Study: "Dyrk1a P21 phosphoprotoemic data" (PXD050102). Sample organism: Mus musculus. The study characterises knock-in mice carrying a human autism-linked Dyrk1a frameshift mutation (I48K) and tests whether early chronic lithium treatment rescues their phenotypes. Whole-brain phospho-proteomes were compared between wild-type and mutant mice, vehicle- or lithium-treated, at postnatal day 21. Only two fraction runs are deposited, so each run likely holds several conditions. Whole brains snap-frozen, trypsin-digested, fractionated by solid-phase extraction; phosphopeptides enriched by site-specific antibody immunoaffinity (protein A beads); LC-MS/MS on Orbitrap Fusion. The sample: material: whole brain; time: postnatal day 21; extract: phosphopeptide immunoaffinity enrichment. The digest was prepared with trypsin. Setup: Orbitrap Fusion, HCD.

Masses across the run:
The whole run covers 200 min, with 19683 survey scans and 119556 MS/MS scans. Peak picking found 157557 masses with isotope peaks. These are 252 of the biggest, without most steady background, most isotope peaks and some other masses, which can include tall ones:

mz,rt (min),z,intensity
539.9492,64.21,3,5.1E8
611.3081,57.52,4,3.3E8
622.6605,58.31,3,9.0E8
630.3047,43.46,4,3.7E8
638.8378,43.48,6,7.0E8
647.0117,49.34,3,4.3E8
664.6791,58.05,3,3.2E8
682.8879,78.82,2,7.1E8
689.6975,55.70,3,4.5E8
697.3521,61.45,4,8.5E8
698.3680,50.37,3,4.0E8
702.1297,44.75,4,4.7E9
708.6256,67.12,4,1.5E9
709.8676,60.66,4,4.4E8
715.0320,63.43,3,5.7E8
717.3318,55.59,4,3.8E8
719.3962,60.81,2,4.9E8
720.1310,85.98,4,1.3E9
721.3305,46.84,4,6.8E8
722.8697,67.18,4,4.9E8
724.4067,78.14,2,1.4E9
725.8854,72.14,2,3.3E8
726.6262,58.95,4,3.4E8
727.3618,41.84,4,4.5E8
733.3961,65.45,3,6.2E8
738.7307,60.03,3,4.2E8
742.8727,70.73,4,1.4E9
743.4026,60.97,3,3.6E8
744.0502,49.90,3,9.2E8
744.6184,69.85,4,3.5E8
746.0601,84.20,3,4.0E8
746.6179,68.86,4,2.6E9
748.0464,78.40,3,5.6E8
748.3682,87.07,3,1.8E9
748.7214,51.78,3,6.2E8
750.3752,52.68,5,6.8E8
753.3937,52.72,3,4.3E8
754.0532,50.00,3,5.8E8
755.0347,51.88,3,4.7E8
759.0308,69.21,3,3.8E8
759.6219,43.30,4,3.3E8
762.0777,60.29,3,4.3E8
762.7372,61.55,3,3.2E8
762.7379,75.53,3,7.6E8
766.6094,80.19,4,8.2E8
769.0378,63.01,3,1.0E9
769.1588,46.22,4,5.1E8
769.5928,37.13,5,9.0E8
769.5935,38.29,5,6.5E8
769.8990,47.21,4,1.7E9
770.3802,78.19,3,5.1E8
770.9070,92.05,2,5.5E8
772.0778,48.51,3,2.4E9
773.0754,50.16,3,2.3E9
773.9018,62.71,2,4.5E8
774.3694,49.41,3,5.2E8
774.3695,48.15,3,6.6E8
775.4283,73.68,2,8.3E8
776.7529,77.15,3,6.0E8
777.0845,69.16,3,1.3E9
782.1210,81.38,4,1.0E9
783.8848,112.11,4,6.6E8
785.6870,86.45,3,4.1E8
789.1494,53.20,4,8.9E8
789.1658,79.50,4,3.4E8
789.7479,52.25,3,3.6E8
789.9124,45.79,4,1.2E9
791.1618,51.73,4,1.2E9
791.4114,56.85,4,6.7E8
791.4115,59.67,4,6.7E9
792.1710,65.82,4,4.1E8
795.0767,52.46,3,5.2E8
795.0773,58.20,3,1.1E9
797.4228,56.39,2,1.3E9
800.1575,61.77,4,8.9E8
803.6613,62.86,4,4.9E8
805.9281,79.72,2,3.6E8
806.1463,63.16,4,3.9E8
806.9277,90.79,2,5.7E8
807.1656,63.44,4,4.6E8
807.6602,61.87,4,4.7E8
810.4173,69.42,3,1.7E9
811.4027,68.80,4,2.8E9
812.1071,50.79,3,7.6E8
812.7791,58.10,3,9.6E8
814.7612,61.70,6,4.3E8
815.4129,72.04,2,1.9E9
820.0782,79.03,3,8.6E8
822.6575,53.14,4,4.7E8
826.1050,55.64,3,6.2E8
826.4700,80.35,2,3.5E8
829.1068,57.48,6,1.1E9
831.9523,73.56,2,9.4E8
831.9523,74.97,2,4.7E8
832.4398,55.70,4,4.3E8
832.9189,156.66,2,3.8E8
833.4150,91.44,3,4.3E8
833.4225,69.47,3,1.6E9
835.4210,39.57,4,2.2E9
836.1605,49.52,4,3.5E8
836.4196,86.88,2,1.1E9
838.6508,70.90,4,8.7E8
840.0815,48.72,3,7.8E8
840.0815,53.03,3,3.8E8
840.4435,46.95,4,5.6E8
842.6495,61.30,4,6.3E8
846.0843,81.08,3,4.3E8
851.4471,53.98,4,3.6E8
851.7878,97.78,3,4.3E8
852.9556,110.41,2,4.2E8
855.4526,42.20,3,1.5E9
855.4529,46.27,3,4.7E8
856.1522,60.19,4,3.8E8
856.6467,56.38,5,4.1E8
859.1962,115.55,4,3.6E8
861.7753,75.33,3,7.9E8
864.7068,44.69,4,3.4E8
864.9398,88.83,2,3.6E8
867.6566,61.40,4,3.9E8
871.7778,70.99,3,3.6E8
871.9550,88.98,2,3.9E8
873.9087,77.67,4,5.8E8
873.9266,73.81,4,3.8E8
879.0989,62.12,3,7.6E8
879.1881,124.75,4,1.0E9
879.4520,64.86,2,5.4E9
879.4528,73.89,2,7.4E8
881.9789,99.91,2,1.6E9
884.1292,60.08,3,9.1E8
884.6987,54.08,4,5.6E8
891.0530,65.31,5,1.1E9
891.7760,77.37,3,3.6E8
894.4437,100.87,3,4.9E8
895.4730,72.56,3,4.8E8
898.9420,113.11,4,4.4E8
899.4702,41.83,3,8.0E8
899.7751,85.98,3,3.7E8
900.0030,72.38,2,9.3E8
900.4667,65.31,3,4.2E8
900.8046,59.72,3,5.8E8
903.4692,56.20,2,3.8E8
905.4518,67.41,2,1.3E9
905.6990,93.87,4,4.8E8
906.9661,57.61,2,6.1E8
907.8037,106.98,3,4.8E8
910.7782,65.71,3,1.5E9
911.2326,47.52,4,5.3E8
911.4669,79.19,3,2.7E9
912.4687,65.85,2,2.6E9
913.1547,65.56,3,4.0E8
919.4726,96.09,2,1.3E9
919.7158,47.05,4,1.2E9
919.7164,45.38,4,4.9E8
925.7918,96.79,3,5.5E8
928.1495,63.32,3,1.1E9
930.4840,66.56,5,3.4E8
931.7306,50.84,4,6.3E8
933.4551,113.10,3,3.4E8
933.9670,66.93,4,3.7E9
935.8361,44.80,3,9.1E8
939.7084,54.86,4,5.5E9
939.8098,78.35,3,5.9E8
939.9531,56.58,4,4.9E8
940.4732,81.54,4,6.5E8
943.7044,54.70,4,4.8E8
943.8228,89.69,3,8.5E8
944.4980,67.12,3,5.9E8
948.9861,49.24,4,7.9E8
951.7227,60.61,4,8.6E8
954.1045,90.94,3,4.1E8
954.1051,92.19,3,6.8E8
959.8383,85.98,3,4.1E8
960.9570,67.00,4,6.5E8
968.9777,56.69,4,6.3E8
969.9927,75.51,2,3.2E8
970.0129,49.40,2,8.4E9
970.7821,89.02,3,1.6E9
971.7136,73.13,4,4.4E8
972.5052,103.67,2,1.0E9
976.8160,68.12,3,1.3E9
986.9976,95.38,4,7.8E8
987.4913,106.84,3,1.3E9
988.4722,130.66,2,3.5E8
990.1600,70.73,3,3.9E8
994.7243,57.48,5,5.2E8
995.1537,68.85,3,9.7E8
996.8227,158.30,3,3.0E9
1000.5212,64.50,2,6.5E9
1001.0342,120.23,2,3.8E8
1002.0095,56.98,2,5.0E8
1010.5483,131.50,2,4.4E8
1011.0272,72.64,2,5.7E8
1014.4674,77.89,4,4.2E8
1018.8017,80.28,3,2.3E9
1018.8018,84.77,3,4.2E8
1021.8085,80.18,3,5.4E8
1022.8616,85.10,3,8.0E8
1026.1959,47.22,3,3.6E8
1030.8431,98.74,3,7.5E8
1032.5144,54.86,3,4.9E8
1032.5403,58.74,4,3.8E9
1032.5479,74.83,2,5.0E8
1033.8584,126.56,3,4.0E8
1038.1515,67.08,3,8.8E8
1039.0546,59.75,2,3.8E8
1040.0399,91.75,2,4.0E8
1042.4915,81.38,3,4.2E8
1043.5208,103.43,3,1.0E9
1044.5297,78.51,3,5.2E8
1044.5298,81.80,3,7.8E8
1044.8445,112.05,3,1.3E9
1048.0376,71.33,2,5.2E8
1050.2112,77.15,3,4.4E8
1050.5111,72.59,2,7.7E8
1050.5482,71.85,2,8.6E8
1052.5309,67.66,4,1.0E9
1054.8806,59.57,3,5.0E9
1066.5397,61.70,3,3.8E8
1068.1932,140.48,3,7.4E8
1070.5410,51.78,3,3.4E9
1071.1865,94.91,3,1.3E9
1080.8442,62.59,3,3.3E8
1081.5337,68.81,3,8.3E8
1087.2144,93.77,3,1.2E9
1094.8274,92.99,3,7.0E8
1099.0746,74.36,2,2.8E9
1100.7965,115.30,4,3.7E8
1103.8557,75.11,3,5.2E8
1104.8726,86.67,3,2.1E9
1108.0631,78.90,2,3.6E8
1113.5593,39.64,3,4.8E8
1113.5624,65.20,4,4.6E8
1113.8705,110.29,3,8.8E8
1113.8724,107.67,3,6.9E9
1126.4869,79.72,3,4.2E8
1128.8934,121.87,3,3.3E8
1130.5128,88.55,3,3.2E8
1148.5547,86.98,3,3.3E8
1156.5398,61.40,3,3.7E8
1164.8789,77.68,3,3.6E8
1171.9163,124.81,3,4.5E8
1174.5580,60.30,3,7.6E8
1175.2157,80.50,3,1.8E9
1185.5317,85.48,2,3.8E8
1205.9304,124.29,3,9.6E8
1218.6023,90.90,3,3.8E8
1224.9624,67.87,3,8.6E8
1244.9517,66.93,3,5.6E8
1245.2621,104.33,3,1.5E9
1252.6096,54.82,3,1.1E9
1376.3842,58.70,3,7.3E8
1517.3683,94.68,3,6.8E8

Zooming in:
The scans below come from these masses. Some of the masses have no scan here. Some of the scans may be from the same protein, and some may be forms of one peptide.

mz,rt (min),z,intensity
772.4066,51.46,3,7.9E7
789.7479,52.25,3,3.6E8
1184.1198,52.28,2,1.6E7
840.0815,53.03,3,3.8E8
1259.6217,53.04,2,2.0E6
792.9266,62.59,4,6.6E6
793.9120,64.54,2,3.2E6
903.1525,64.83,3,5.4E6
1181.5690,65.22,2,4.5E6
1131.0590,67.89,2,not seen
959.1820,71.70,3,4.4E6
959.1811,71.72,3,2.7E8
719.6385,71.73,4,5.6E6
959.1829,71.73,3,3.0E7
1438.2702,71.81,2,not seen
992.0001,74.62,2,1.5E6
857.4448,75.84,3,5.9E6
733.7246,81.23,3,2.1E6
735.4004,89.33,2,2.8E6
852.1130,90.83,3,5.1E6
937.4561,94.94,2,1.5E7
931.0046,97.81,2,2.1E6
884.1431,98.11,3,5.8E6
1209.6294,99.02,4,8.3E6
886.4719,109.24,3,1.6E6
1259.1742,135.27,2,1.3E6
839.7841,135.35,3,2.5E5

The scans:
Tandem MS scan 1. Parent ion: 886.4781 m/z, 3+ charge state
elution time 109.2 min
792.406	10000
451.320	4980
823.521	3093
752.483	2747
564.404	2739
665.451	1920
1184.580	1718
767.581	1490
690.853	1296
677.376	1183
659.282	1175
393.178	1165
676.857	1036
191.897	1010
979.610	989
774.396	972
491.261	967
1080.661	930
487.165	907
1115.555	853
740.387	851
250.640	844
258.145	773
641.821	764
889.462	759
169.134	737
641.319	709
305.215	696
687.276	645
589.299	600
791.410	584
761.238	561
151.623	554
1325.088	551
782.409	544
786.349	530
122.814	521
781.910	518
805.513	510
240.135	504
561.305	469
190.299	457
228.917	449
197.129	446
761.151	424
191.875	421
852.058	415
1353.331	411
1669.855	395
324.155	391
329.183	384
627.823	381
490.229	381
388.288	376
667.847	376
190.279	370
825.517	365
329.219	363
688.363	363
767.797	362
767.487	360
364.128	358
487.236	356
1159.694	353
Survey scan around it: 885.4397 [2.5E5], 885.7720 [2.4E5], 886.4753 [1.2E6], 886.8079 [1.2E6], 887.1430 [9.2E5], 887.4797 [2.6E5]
Candidate: [+42.0106]-SDK[+304.2071]DPPES[+79.9663]PVVTGVASTLK[+304.2071]
Confidence: 90%
Fragment ions: y1 at 451.320, y2 at 564.404, y3 at 665.451, y4 at 752.483, y5 at 823.521, y7 at 979.610, y8 at 1080.661, b3 at 677.376, b4 at 792.406, b5 at 889.462, b7 at 1115.555, y5-H2O at 805.513, b4-H2O at 774.396, b8-H3PO4 at 1184.580, b9-H3PO4++ at 641.319, b10-H3PO4++ at 690.853, b11-H3PO4++ at 740.387, int(PV-CO) at 169.134, int(PV) at 197.129, int(VTG-H2O) at 240.135, int(VTG) at 258.145, int(PPE) at 324.155, int(TGVA) at 329.183, int(S[+79.9663]PV) at 364.128, int(PPES[+79.9663]PV) at 687.276, intact tag at 305.215, b9-H3PO4++ M+1 at 641.821

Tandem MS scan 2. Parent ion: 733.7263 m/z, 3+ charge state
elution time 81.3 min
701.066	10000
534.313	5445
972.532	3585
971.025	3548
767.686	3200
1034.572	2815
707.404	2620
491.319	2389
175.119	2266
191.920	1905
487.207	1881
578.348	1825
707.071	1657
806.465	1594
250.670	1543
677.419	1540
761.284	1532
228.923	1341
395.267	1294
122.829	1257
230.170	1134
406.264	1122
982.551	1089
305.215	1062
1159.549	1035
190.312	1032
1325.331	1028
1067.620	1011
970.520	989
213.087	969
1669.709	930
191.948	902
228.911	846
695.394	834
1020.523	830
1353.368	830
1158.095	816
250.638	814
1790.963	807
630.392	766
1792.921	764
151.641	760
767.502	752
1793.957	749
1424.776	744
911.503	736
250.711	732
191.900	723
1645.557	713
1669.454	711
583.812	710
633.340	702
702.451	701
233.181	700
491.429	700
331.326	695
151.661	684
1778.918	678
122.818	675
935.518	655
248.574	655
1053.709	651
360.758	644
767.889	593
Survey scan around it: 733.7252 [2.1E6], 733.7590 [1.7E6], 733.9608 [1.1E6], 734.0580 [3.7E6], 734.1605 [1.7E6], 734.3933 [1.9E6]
Candidate: [+304.2071]-TTAVEIDYDS[+79.9663]LK[+304.2071]R
Confidence: 99%
Fragment ions: y1 at 175.119, y3++ at 360.758, b1 at 406.264, b3 at 578.348, b4 at 677.419, b5 at 806.465, b7 at 1034.572, y4-H3PO4++ at 395.267, y6-H3PO4 at 1067.620, y6-H3PO4++ at 534.313, y9-H3PO4 at 1424.776, prec-H3PO4+++ at 701.066, intact tag at 305.215

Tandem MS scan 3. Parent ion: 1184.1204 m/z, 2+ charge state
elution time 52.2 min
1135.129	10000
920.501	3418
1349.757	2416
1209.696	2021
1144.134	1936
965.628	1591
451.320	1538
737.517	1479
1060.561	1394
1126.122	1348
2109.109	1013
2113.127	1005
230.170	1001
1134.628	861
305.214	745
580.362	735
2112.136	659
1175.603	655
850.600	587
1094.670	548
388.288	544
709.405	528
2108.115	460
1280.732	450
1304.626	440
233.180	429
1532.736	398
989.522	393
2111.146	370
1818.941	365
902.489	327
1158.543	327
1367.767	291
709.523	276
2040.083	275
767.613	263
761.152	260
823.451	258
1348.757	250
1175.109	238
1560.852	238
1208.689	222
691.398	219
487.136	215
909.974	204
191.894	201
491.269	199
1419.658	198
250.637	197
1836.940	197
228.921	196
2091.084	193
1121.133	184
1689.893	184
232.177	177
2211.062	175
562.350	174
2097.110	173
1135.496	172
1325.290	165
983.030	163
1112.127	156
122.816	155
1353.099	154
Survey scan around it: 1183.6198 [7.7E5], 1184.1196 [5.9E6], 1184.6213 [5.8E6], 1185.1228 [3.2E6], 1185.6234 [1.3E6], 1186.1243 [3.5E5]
Candidate: [+304.2071]-K[+304.2071]LDEDAS[+79.9663]PNEEK[+304.2071]
Confidence: 99%
Fragment ions: y1 at 451.320, y2 at 580.362, y3 at 709.405, y4 at 823.451, y5 at 920.501, y7 at 1158.543, b1 at 737.517, b2 at 850.600, b3 at 965.628, b4 at 1094.670, b5 at 1209.696, b6 at 1280.732, y2-H2O at 562.350, y3-H2O at 691.398, y5-H2O at 902.489, y6-H3PO4 at 989.522, y7-H3PO4 at 1060.561, y9-H3PO4 at 1304.626, y10-H3PO4 at 1419.658, y11-H3PO4 at 1532.736, b7-H3PO4 at 1349.757, b9-H3PO4 at 1560.852, b10-H3PO4 at 1689.893, b11-H3PO4 at 1818.941, b11-H3PO4++ at 909.974, a1 at 709.523, prec-H3PO4++ at 1135.129, prec-H2O++ at 1175.109, prec-NH3++ at 1175.603, intact tag at 305.214

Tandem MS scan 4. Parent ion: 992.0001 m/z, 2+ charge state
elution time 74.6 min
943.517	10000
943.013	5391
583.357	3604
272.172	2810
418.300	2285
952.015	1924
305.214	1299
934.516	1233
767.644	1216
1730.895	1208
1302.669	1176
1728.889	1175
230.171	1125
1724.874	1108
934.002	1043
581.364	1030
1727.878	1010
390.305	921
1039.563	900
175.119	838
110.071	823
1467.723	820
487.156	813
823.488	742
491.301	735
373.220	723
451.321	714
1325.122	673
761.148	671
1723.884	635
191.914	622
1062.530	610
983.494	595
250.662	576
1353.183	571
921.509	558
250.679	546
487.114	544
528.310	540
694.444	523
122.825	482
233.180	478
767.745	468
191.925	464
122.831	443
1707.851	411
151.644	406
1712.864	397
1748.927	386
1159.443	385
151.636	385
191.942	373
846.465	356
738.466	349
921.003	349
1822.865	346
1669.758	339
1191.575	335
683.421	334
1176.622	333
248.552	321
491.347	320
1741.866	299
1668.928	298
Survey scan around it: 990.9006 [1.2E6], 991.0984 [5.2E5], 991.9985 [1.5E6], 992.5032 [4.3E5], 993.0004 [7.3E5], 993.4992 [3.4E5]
Candidate: [+304.2071]-IYLESEHGS[+79.9663]PLTPR
Confidence: 99%
Fragment ions: y1 at 175.119, y2 at 272.172, y3 at 373.220, y5 at 583.357, b1 at 418.300, b2 at 581.364, b3 at 694.444, b4 at 823.488, b6 at 1039.563, b7 at 1176.622, y8-H3PO4 at 846.465, y10-H3PO4 at 1062.530, y11-H3PO4 at 1191.575, y13-H3PO4 at 1467.723, b9-H3PO4 at 1302.669, a1 at 390.305, prec-H3PO4++ at 943.013, prec-NH3++ at 983.494, immonium H at 110.071, intact tag at 305.214, prec-H3PO4++ M+1 at 943.517

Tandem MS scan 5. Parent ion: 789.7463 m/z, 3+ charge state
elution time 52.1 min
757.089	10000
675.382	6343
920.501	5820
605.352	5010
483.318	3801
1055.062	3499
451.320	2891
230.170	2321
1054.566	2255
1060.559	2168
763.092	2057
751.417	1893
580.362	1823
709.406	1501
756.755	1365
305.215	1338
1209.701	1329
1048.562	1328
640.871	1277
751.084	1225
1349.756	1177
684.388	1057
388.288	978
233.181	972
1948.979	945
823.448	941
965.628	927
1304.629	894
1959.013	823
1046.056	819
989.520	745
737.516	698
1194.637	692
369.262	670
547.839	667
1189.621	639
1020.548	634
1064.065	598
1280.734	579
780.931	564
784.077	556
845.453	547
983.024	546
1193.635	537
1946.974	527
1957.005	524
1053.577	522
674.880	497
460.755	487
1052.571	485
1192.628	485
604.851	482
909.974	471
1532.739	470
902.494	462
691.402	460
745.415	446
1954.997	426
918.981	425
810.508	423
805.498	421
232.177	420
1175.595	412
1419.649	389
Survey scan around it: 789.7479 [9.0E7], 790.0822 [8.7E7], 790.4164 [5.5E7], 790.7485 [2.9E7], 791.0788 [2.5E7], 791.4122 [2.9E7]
The same neutral mass as scan 3, at another charge and at about the same time. The peaks in common include scan 3's b3, b5, b6, y1, y2, y3, y4 and y5.
Candidate: [+304.2071]-K[+304.2071]LDEDAS[+79.9663]PNEEK[+304.2071]
Confidence: 99%
Fragment ions: y1 at 451.320, y2 at 580.362, y3 at 709.406, y4 at 823.448, y5 at 920.501, y5++ at 460.755, b1 at 737.516, b1++ at 369.262, b3 at 965.628, b3++ at 483.318, b4++ at 547.839, b5 at 1209.701, b5++ at 605.352, b6 at 1280.734, b6++ at 640.871, y3-H2O at 691.402, y5-H2O at 902.494, y6-H3PO4 at 989.520, y7-H3PO4 at 1060.559, y8-H3PO4 at 1175.595, y9-H3PO4 at 1304.629, y10-H3PO4 at 1419.649, y11-H3PO4 at 1532.739, b7-H3PO4 at 1349.756, b7-H3PO4++ at 675.382, b9-H3PO4++ at 780.931, b10-H3PO4++ at 845.453, b11-H3PO4++ at 909.974, prec-H3PO4+++ at 757.089, prec-NH3+++ at 784.077, intact tag at 305.215

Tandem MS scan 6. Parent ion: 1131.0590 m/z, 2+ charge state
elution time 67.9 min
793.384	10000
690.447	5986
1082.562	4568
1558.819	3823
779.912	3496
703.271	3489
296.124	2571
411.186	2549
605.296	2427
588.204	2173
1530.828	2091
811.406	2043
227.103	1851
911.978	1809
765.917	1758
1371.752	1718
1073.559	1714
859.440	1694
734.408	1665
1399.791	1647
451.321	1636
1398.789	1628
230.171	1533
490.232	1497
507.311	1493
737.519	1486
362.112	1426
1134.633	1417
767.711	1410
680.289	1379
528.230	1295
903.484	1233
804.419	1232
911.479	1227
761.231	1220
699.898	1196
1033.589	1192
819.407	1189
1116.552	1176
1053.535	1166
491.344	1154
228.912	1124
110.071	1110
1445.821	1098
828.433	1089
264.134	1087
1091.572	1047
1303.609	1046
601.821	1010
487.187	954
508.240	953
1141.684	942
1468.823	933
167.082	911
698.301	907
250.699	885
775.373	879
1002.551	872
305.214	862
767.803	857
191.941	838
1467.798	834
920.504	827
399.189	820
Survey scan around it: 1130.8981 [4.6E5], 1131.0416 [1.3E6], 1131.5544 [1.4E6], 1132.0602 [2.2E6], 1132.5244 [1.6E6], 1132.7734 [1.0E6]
Candidate: [+304.2071]-K[+304.2071]FQEQEC[+57.0215]PPS[+79.9663]PEP
Confidence: 99%
Fragment ions: y6 at 703.271, b1 at 737.519, b4 at 1141.684, b6 at 1398.789, b6++ at 699.898, b7 at 1558.819, b7++ at 779.912, b8++ at 828.433, y2-H2O at 227.103, y4-H3PO4 at 411.186, y5-H3PO4 at 508.240, y5-H2O at 588.204, y6-H3PO4 at 605.296, b10-H3PO4++ at 911.479, a7 at 1530.828, int(PPS[+79.9663]) at 362.112, intact tag at 305.214, b10-H3PO4++ M+1 at 911.978, b6 M+1 at 1399.791

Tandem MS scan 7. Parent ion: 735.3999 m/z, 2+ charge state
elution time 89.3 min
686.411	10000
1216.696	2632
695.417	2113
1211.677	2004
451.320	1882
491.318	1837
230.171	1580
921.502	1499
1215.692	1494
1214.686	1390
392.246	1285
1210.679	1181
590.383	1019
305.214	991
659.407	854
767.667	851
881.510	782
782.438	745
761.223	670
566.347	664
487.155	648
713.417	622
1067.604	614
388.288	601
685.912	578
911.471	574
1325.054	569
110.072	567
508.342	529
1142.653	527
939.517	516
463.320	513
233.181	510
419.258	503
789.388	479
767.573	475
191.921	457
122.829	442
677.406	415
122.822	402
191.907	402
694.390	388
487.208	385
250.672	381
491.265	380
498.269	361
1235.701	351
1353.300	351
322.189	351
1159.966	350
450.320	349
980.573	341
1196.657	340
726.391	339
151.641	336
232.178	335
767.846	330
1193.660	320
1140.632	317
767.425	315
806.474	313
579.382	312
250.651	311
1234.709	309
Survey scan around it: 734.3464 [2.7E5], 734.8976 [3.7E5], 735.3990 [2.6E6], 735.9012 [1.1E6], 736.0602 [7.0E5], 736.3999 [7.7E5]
Candidate: [+304.2071]-SVVS[+79.9663]FDK[+304.2071]
Confidence: 85%
Fragment ions: y1 at 451.320, y2 at 566.347, y3 at 713.417, b1 at 392.246, b2 at 491.318, b3 at 590.383, y4-H3PO4 at 782.438, y5-H3PO4 at 881.510, y6-H3PO4 at 980.573, b4-H3PO4 at 659.407, b5-H3PO4 at 806.474, b6-H3PO4 at 921.502, a2 at 463.320, prec-H3PO4++ at 686.411, prec-H2O++ at 726.391, intact tag at 305.214

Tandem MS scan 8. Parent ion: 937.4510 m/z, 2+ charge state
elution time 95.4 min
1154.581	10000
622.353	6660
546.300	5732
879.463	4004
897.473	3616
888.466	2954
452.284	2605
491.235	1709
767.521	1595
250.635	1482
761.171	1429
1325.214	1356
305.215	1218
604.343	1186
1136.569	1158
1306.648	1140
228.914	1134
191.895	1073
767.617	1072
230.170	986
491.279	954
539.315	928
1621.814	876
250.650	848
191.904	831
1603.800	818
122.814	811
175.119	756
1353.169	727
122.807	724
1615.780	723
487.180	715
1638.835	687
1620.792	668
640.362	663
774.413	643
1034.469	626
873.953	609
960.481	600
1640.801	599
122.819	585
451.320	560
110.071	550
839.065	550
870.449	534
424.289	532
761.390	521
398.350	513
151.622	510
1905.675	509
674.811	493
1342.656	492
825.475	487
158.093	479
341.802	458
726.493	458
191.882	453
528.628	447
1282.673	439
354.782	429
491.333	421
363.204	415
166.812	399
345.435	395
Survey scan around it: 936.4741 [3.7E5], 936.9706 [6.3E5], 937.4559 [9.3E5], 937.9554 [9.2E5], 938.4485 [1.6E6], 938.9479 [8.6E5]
Candidate: [+304.2071]-FST[+79.9663]PPGELDGGISGR
Confidence: 99%
Fragment ions: y1 at 175.119, y6 at 546.300, y8 at 774.413, y10 at 960.481, y12 at 1154.581, b1 at 452.284, b2 at 539.315, y1-NH3 at 158.093, y12-H2O at 1136.569, b3-H3PO4 at 622.353, a1 at 424.289, prec-H3PO4++ at 888.466, intact tag at 305.215

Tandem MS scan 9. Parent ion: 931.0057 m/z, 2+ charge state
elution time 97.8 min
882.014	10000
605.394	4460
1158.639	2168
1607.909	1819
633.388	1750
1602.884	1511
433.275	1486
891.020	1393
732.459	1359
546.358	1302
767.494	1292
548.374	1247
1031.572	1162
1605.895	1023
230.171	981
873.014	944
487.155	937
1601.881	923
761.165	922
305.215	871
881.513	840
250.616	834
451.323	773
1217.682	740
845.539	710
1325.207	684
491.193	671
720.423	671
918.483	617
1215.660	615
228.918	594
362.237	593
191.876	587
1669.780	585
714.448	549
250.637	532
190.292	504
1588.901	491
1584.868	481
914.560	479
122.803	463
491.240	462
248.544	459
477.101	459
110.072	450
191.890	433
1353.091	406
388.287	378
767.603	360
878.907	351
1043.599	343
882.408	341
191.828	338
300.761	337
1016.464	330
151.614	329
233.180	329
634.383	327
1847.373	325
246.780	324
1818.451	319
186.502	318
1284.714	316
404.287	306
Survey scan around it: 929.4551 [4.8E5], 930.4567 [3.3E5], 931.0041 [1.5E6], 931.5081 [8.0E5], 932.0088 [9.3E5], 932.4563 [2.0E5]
Candidate: [+304.2071]-GALSVIS[+79.9663]EDGPK[+304.2071]
Confidence: 99%
Fragment ions: y1 at 451.323, y2 at 548.374, y3 at 605.394, y4 at 720.423, y6 at 1016.464, b1 at 362.237, b2 at 433.275, b3 at 546.358, b4 at 633.388, b5 at 732.459, b6 at 845.539, y6-H3PO4 at 918.483, y7-H3PO4 at 1031.572, y9-H3PO4 at 1217.682, b5-H2O at 714.448, b7-H3PO4 at 914.560, b8-H3PO4 at 1043.599, b9-H3PO4 at 1158.639, b10-H3PO4 at 1215.660, prec-H3PO4++ at 882.014, intact tag at 305.215

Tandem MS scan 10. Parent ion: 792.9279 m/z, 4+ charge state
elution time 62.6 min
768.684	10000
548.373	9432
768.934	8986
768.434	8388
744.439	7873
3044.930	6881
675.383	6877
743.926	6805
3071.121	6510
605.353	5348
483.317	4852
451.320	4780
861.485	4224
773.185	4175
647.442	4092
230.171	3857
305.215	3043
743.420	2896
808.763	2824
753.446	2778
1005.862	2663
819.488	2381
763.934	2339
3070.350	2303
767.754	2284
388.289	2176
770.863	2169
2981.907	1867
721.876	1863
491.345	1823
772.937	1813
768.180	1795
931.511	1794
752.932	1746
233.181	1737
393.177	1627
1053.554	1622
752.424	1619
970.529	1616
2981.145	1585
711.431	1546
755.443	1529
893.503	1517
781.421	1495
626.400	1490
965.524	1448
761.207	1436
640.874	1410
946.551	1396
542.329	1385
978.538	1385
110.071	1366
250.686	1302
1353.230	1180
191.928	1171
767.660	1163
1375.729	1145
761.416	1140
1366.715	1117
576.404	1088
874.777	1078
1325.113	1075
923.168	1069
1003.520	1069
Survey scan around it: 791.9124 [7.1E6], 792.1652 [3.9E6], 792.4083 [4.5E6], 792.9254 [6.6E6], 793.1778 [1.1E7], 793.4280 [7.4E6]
Relative to scan 5, this peptide measures about 801.47 Da heavier. The peaks in common include that scan's b3++, b5++, b6++ and y1. Shifted by that mass, divided by the ion's charge: scan 5's y5++ to 861.485 (y10++ here).
Candidate: [+304.2071]-K[+304.2071]LDEDAS[+79.9663]PN[+0.9840]EEK[+304.2071]GDVPK[+304.2071]
Confidence: 90%
Fragment ions: y1 at 451.320, y2 at 548.373, y3 at 647.442, y5 at 819.488, y6++ at 626.400, y8++ at 755.443, y10++ at 861.485, b3++ at 483.317, b5++ at 605.353, b6++ at 640.874, y12-H3PO4++ at 931.511, y14-H3PO4++ at 1053.554, b7-H3PO4++ at 675.383, b9-H3PO4++ at 781.421, prec-H3PO4++++ at 768.434, intact tag at 305.215, prec-H3PO4++++ M+1 at 768.684, prec-H3PO4++++ M+2 at 768.934

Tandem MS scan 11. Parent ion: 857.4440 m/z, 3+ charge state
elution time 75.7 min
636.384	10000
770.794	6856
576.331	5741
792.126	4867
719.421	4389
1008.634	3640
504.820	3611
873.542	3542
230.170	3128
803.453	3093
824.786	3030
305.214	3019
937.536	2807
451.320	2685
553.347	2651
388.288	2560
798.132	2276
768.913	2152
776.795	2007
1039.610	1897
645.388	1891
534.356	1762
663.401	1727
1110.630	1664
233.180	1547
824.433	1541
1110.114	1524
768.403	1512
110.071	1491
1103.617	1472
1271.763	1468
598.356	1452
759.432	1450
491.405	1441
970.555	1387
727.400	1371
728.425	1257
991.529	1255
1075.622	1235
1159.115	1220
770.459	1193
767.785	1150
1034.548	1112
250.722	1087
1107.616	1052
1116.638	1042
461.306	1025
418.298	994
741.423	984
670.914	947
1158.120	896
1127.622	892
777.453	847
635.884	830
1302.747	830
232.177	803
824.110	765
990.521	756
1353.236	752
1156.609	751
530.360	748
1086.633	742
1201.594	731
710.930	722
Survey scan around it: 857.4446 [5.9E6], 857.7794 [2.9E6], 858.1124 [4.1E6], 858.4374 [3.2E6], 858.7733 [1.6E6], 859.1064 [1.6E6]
Candidate: [+304.2071]-GVDK[+304.2071]PPS[+79.9663]PS[+79.9663]PIEM[+15.9949]K[+304.2071]
Confidence: 99%
Fragment ions: y1 at 451.320, y2 at 598.356, y3 at 727.400, y5 at 937.536, y7 at 1201.594, b2 at 461.306, b3 at 576.331, b4 at 1008.634, b4++ at 504.820, b5++ at 553.347, y2-CH4SO at 534.356, y3-CH4SO at 663.401, y5-CH4SO at 873.542, y7-H3PO4 at 1103.617, b7-H3PO4 at 1271.763, b7-H3PO4++ at 636.384, b9-H3PO4++ at 768.403, prec-H3PO4+++ at 824.786, int(DK[+304.2071]P) at 645.388, intact tag at 305.214

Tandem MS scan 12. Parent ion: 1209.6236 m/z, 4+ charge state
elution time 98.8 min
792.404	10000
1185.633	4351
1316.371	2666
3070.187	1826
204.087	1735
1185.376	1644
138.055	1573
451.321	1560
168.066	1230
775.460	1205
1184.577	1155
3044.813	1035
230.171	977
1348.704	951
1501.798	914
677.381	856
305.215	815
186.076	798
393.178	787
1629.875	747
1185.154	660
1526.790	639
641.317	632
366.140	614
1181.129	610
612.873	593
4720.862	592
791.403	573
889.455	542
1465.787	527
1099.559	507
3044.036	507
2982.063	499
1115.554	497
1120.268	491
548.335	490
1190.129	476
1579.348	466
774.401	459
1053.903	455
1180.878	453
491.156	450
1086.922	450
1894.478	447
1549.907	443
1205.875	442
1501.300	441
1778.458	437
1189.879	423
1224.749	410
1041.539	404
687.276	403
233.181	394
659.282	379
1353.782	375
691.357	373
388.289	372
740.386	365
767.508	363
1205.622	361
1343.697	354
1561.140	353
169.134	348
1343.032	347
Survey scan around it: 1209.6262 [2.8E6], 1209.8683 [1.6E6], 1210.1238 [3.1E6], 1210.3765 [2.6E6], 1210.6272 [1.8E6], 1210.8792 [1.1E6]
Against scan 1, the neutral mass is about 2178.05 Da heavier. Shared peaks include scan 1's b3, b4, b5, b7 and y1.
Candidate: [+42.0106]-SDK[+304.2071]DPPES[+79.9663]PVVTGVASTLK[+304.2071]DENC[+57.0215]EPVEK[+304.2071]PEDK[+304.2071]
Confidence: 99%
Fragment ions: y1 at 451.321, y5 at 1224.749, y5++ at 612.873, y6 at 1353.782, y8 at 1549.907, y8++ at 775.460, y12++ at 1041.539, y17++ at 1465.787, y18++ at 1501.300, y20++ at 1579.348, y21++ at 1629.875, y21+++ at 1086.922, b3 at 677.381, b4 at 792.404, b5 at 889.455, b7 at 1115.554, y2-H2O at 548.335, b4-H2O at 774.401, b8-H3PO4 at 1184.577, b9-H3PO4++ at 641.317, b11-H3PO4++ at 740.386, int(PPES[+79.9663]) at 491.156, int(PPES[+79.9663]PV) at 687.276, intact tag at 305.215, y18++ M+1 at 1501.798

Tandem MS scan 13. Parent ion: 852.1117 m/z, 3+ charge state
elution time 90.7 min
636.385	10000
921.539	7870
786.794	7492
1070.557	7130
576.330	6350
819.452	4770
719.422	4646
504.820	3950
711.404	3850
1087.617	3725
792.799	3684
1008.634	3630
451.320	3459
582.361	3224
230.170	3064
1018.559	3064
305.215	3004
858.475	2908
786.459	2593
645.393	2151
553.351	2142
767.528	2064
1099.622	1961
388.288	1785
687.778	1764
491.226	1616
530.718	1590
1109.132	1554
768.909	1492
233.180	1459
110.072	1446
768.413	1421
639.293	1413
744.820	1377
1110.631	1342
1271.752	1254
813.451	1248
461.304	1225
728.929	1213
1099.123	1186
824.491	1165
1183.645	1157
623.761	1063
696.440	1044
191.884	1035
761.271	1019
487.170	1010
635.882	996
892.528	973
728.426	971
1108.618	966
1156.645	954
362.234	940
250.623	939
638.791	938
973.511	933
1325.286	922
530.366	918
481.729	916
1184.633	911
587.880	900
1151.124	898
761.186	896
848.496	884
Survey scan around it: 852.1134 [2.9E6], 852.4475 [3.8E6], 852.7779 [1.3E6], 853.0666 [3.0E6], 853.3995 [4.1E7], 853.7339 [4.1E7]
Against scan 11, the neutral mass is about 16.00 Da lighter. Recurring here: that scan's b2, b3, b4, b4++, b5++ and y1. Moved by the same mass: scan 11's y2 to 582.361, y3 to 711.404, y5 to 921.539.
Candidate: [+304.2071]-GVDK[+304.2071]PPS[+79.9663]PS[+79.9663]PIEMK[+304.2071]
Confidence: 99%
Fragment ions: y1 at 451.320, y2 at 582.361, y3 at 711.404, y4 at 824.491, y5 at 921.539, b1 at 362.234, b2 at 461.304, b3 at 576.330, b4 at 1008.634, b4++ at 504.820, b5++ at 553.351, y7-H3PO4 at 1087.617, b7-H3PO4 at 1271.752, b7-H3PO4++ at 636.385, b9-H3PO4++ at 768.413, prec-H3PO4+++ at 819.452, int(K[+304.2071]P) at 530.366, int(DK[+304.2071]P) at 645.393, intact tag at 305.215, b9-H3PO4++ M+1 at 768.909

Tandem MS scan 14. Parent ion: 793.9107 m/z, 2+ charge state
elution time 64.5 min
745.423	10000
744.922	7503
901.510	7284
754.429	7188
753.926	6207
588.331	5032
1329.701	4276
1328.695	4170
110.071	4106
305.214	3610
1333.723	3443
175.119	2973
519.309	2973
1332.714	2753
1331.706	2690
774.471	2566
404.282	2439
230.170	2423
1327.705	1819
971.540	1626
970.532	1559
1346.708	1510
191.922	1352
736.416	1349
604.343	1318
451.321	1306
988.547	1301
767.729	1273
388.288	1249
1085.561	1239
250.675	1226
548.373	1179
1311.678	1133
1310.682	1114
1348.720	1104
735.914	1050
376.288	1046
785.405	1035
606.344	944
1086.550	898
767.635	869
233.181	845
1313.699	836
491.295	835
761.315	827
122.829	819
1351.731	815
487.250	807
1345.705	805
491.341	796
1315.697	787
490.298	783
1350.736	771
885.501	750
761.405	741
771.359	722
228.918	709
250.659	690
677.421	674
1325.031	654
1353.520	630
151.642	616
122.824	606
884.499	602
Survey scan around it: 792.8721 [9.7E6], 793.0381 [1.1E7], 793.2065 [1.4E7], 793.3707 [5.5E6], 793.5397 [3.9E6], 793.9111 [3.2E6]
Candidate: [+304.2071]-VDS[+79.9663]PTVNTTLR
Confidence: 99%
Fragment ions: y1 at 175.119, y4 at 490.298, y5 at 604.343, y8 at 901.510, b1 at 404.282, b2 at 519.309, y9-H3PO4 at 970.532, y10-H3PO4 at 1085.561, b3-H3PO4 at 588.331, b6-H3PO4 at 885.501, a1 at 376.288, prec-H3PO4++ at 744.922, intact tag at 305.214, prec-H3PO4++ M+1 at 745.423, y9-H3PO4 M+1 at 971.540

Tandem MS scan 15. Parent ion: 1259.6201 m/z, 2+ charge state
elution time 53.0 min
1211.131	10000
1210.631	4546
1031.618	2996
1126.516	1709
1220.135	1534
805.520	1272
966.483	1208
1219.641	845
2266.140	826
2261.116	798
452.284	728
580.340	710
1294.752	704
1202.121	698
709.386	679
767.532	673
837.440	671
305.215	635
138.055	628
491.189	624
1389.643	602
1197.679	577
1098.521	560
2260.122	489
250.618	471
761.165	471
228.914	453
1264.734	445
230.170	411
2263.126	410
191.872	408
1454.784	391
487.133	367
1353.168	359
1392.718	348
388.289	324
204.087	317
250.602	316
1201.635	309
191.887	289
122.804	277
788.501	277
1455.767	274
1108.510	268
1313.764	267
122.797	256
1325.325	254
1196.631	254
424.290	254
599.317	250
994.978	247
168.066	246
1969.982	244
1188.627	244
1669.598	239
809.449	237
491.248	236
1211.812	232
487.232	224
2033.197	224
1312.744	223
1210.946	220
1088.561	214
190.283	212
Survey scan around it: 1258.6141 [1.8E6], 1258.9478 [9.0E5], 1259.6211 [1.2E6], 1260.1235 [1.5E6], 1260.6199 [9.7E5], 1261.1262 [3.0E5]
Candidate: [+304.2071]-FQEQEC[+57.0215]PPS[+79.9663]PEPTRK[+304.2071]
Confidence: 99%
Fragment ions: y4 at 805.520, y6 at 1031.618, y9 at 1392.718, b1 at 452.284, b2 at 580.340, b3 at 709.386, b4 at 837.440, b5 at 966.483, b6 at 1126.516, y4-NH3 at 788.501, y8-H3PO4 at 1197.679, y9-H3PO4 at 1294.752, y10-H3PO4 at 1454.784, b6-H2O at 1108.510, b9-H3PO4 at 1389.643, a1 at 424.290, a4 at 809.449, a6 at 1098.521, prec-H3PO4++ at 1210.631, intact tag at 305.215, prec-H3PO4++ M+1 at 1211.131

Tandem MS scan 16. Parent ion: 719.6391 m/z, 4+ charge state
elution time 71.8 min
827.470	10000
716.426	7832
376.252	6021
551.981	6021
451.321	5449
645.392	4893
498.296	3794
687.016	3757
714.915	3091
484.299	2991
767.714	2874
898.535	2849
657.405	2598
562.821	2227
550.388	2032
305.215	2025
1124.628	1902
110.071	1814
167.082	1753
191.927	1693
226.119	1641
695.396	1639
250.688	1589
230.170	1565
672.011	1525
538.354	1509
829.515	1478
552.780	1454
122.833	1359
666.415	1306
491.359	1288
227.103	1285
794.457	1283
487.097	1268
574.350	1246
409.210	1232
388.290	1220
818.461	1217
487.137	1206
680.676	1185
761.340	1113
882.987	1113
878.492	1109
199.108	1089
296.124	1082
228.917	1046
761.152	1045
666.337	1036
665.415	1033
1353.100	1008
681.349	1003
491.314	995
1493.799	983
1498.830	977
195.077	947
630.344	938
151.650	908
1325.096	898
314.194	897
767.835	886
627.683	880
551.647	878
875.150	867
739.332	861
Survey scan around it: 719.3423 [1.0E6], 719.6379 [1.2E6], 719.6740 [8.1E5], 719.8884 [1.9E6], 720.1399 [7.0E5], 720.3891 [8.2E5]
Candidate: [+304.2071]-APTAALS[+79.9663]PEPQDSK[+304.2071]EDVK[+304.2071]
Confidence: 99%
Fragment ions: y1 at 451.321, y2 at 550.388, y3 at 665.415, y4 at 794.457, y6++ at 657.405, y7++ at 714.915, y9++ at 827.470, y9+++ at 551.981, b1 at 376.252, b3 at 574.350, b4 at 645.392, b5 at 716.426, b6 at 829.515, y9-H2O++ at 818.461, y10-H2O++ at 882.987, b7-H3PO4 at 898.535, b9-H3PO4 at 1124.628, int(PT) at 199.108, int(PQ) at 226.119, int(PE) at 227.103, intact tag at 305.215

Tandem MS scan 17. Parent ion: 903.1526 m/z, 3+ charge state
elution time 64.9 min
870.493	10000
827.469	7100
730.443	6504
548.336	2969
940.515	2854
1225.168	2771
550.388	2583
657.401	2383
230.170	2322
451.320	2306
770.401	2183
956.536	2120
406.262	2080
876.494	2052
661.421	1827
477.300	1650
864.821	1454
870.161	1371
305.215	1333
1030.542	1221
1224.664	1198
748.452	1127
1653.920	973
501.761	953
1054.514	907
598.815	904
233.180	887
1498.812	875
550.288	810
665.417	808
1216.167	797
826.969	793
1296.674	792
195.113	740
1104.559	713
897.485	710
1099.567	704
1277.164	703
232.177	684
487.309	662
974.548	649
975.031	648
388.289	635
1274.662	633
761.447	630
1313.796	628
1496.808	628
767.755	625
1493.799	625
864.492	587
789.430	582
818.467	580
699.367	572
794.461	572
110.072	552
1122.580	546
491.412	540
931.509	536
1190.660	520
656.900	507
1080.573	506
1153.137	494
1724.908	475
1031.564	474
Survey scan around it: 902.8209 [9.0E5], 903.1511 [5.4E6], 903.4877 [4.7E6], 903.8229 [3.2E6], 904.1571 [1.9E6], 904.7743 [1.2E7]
Against scan 16, the neutral mass is about 168.09 Da lighter. The peaks in common include that scan's y1, y2, y3, y4, y6++ and y9++. Moved by the same mass: that scan's b3 to 406.262 (b1 here), b4 to 477.300 (b2 here), b5 to 548.336 (b3 here), b6 to 661.421 (b4 here).
Candidate: [+304.2071]-TAALS[+79.9663]PEPQDSK[+304.2071]EDVK[+304.2071]
Confidence: 99%
Fragment ions: y1 at 451.320, y2 at 550.388, y3 at 665.417, y4 at 794.461, y6 at 1313.796, y6++ at 657.401, y9 at 1653.920, y9++ at 827.469, y11++ at 940.515, b1 at 406.262, b2 at 477.300, b3 at 548.336, b4 at 661.421, b7 at 1054.514, y9-H2O++ at 818.467, y11-H2O++ at 931.509, y12-H3PO4++ at 975.031, y13-H3PO4++ at 1031.564, b5-H3PO4 at 730.443, b7-H3PO4 at 956.536, b10-H3PO4 at 1296.674, b14-H3PO4++ at 1030.542, prec-H3PO4+++ at 870.493, intact tag at 305.215

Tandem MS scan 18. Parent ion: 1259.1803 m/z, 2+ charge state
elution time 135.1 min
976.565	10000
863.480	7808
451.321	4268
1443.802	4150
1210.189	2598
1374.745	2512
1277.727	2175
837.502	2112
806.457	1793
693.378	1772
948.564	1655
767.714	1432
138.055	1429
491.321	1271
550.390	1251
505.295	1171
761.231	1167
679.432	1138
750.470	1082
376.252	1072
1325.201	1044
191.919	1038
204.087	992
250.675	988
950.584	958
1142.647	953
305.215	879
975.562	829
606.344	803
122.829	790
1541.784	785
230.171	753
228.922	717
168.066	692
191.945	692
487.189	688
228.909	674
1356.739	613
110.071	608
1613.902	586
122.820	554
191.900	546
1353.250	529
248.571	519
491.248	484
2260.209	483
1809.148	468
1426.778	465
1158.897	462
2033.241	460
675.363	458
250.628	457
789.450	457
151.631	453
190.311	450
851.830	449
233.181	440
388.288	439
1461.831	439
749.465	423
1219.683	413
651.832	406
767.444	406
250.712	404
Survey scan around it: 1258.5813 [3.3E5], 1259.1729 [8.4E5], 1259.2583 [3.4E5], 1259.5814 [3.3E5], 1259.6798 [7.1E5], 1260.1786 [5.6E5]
Candidate: [+304.2071]-AETSLGIPS[+79.9663]PTEISAEVK[+304.2071]
Confidence: 99%
Fragment ions: y1 at 451.321, y2 at 550.390, y3 at 679.432, y4 at 750.470, y5 at 837.502, y6 at 950.584, y9 at 1277.727, y11 at 1541.784, b1 at 376.252, b2 at 505.295, b3 at 606.344, b4 at 693.378, b5 at 806.457, b6 at 863.480, b7 at 976.565, y11-H3PO4 at 1443.802, y13-H3PO4 at 1613.902, b4-H2O at 675.363, b9-H3PO4 at 1142.647, a7 at 948.564, prec-H3PO4++ at 1210.189, intact tag at 305.215

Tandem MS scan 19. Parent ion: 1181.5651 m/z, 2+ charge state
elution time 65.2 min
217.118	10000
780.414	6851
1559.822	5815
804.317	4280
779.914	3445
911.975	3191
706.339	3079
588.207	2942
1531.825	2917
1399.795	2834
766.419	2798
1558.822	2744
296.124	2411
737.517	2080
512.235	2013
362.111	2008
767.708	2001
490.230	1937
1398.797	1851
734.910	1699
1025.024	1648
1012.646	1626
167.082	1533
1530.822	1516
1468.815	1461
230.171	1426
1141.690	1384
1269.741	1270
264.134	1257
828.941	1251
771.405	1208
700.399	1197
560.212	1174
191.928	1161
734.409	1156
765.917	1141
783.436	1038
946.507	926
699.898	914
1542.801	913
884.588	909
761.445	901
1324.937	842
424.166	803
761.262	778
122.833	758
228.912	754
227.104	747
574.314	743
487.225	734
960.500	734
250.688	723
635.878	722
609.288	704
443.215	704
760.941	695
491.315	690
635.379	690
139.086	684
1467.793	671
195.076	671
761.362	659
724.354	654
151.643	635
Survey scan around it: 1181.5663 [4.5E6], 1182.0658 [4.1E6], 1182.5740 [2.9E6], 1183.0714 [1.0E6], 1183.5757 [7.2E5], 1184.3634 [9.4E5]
Compared with scan 6, the neutral mass is about 101.01 Da heavier. Recurring here: that scan's b1, b4, b6, b7 and b7++.
Candidate: [+304.2071]-K[+304.2071]FQEQEC[+57.0215]PPS[+79.9663]PEPT
Confidence: 99%
Fragment ions: y2 at 217.118, y4 at 443.215, y7 at 804.317, b1 at 737.517, b2 at 884.588, b3 at 1012.646, b4 at 1141.690, b5 at 1269.741, b6 at 1398.797, b7 at 1558.822, b7++ at 779.914, y5-H3PO4 at 512.235, y6-H3PO4 at 609.288, y7-H3PO4 at 706.339, b7-NH3++ at 771.405, a7 at 1530.822, int(PPS[+79.9663]) at 362.111, int(PPS[+79.9663]PE) at 588.207, b6 M+1 at 1399.795

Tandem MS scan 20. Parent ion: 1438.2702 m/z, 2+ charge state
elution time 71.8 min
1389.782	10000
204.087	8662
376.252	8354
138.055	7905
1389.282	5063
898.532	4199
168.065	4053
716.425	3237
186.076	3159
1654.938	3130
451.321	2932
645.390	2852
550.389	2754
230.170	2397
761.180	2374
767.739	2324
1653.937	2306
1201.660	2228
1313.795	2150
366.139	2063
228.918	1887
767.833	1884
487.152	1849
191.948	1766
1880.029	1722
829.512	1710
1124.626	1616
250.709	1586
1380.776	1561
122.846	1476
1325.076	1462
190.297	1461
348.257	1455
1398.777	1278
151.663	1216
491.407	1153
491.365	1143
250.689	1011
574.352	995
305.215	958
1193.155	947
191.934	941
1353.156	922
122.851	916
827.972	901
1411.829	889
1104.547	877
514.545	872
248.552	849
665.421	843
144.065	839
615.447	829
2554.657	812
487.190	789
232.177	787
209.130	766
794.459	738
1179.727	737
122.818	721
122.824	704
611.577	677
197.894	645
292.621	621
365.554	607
The same neutral mass as scan 16, at another charge and at about the same time. Shared peaks include scan 16's b3, b4, b5, b6, y1, y2, y3 and y4.
Candidate: [+304.2071]-APTAALS[+79.9663]PEPQDSK[+304.2071]EDVK[+304.2071]
Confidence: 99%
Fragment ions: y1 at 451.321, y2 at 550.389, y3 at 665.421, y4 at 794.459, y6 at 1313.795, y9 at 1653.937, y11 at 1880.029, b1 at 376.252, b3 at 574.352, b4 at 645.390, b5 at 716.425, b6 at 829.512, y17-H3PO4++ at 1201.660, b7-H3PO4 at 898.532, b9-H3PO4 at 1124.626, a1 at 348.257, prec-H3PO4++ at 1389.282, intact tag at 305.215, prec-H3PO4++ M+1 at 1389.782, y9 M+1 at 1654.938

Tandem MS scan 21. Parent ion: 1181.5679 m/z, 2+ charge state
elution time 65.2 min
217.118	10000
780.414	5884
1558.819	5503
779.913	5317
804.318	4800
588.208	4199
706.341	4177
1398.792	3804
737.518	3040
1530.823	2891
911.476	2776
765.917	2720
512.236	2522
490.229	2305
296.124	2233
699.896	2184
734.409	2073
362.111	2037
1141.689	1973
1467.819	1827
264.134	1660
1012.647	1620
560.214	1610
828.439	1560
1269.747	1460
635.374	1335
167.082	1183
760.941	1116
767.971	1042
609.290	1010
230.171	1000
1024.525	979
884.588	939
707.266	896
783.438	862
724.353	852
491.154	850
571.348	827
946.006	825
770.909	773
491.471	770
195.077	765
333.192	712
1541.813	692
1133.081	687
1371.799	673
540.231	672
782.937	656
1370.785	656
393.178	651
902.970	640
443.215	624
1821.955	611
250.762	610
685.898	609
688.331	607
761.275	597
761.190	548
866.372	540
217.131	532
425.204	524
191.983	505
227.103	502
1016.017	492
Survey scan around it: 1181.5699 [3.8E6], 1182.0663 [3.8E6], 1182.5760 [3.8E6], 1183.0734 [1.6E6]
The same precursor as scan 19 and at about the same time. The peaks in common include that scan's b4, b5, b6, b7, b7++, y2, y4 and y7.
Candidate: [+304.2071]-K[+304.2071]FQEQEC[+57.0215]PPS[+79.9663]PEPT
Confidence: 99%
Fragment ions: y2 at 217.118, y4 at 443.215, y6 at 707.266, y7 at 804.318, b1 at 737.518, b2 at 884.588, b3 at 1012.647, b4 at 1141.689, b5 at 1269.747, b6 at 1398.792, b7 at 1558.819, b7++ at 779.913, b8++ at 828.439, y4-H2O at 425.204, y5-H3PO4 at 512.236, y6-H3PO4 at 609.290, y7-H3PO4 at 706.341, y8-H3PO4 at 866.372, b7-H2O++ at 770.909, b10-H3PO4 at 1821.955, b10-H3PO4++ at 911.476, b12-H3PO4++ at 1024.525, a7 at 1530.823, int(PE) at 227.103, int(PPS[+79.9663]) at 362.111, int(PS[+79.9663]PE) at 491.154, int(PPS[+79.9663]PE) at 588.208, b7++ M+1 at 780.414

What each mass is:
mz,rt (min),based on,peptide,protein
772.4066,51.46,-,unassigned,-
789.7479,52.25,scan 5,[+304.2071]-K[+304.2071]LDEDAS[+79.9663]PNEEK[+304.2071],Klc2
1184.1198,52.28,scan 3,[+304.2071]-K[+304.2071]LDEDAS[+79.9663]PNEEK[+304.2071],Klc2
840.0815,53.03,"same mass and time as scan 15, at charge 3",[+304.2071]-FQEQEC[+57.0215]PPS[+79.9663]PEPTRK[+304.2071],Rras2
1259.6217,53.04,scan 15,[+304.2071]-FQEQEC[+57.0215]PPS[+79.9663]PEPTRK[+304.2071],Rras2
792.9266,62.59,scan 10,[+304.2071]-K[+304.2071]LDEDAS[+79.9663]PN[+0.9840]EEK[+304.2071]GDVPK[+304.2071],Klc2
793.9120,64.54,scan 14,[+304.2071]-VDS[+79.9663]PTVNTTLR,Klc2
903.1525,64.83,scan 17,[+304.2071]-TAALS[+79.9663]PEPQDSK[+304.2071]EDVK[+304.2071],Safb (or a close relative)
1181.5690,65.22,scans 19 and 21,[+304.2071]-K[+304.2071]FQEQEC[+57.0215]PPS[+79.9663]PEPT,Rras2
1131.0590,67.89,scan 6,[+304.2071]-K[+304.2071]FQEQEC[+57.0215]PPS[+79.9663]PEP,Rras2
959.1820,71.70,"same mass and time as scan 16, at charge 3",[+304.2071]-APTAALS[+79.9663]PEPQDSK[+304.2071]EDVK[+304.2071],Safb (or a close relative)
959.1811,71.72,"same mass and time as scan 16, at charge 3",[+304.2071]-APTAALS[+79.9663]PEPQDSK[+304.2071]EDVK[+304.2071],Safb (or a close relative)
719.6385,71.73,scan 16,[+304.2071]-APTAALS[+79.9663]PEPQDSK[+304.2071]EDVK[+304.2071],Safb (or a close relative)
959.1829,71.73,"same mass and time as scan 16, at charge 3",[+304.2071]-APTAALS[+79.9663]PEPQDSK[+304.2071]EDVK[+304.2071],Safb (or a close relative)
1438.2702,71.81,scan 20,[+304.2071]-APTAALS[+79.9663]PEPQDSK[+304.2071]EDVK[+304.2071],Safb (or a close relative)
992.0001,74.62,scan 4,[+304.2071]-IYLESEHGS[+79.9663]PLTPR,Bcl11a
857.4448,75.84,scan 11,[+304.2071]-GVDK[+304.2071]PPS[+79.9663]PS[+79.9663]PIEM[+15.9949]K[+304.2071],Bcl11a
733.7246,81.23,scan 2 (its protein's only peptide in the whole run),[+304.2071]-TTAVEIDYDS[+79.9663]LK[+304.2071]R,Fyb1 (rests on one peptide)
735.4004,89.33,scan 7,[+304.2071]-SVVS[+79.9663]FDK[+304.2071],Safb
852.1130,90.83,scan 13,[+304.2071]-GVDK[+304.2071]PPS[+79.9663]PS[+79.9663]PIEMK[+304.2071],Bcl11a
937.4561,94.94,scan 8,[+304.2071]-FST[+79.9663]PPGELDGGISGR,Bcl11a
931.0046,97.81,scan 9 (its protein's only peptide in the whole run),[+304.2071]-GALSVIS[+79.9663]EDGPK[+304.2071],Fhip2a (rests on one peptide)
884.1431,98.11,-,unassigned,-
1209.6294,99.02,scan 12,[+42.0106]-SDK[+304.2071]DPPES[+79.9663]PVVTGVASTLK[+304.2071]DENC[+57.0215]EPVEK[+304.2071]PEDK[+304.2071],Fam114a2
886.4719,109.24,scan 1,[+42.0106]-SDK[+304.2071]DPPES[+79.9663]PVVTGVASTLK[+304.2071],Fam114a2
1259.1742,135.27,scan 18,[+304.2071]-AETSLGIPS[+79.9663]PTEISAEVK[+304.2071],Fam114a2
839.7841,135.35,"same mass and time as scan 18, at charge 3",[+304.2071]-AETSLGIPS[+79.9663]PTEISAEVK[+304.2071],Fam114a2

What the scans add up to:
- Scans 1, 12 and 18: 3 peptides of Protein FAM114A2 (Fam114a2, Q8VE88). These scans cover residues 2-33 and 111-128 of its 497 residues.
- Scans 3, 5, 10 and 14: 3 peptides of Kinesin light chain (Klc2, Q91YS4). These scans cover residues 145-161 and 443-453 of its 619 residues.
- Scans 4, 8, 11 and 13: 3 peptides of BCL11 transcription factor A (Bcl11a, Q9QYE3). These scans cover residues 80-93, 197-210 and 699-713 of its 835 residues.
- Scans 6, 15, 19 and 21: 3 peptides of Ras-related protein R-Ras2 (Rras2, P62071). These scans cover residues 177-192 of its 204 residues.
- Scans 7, 16, 17 and 20: 3 peptides of Scaffold attachment factor B1 (Safb, D3YXK2). These scans cover residues 360-377 and 623-629 of its 937 residues. 2 of the peptides could also come from a close relative.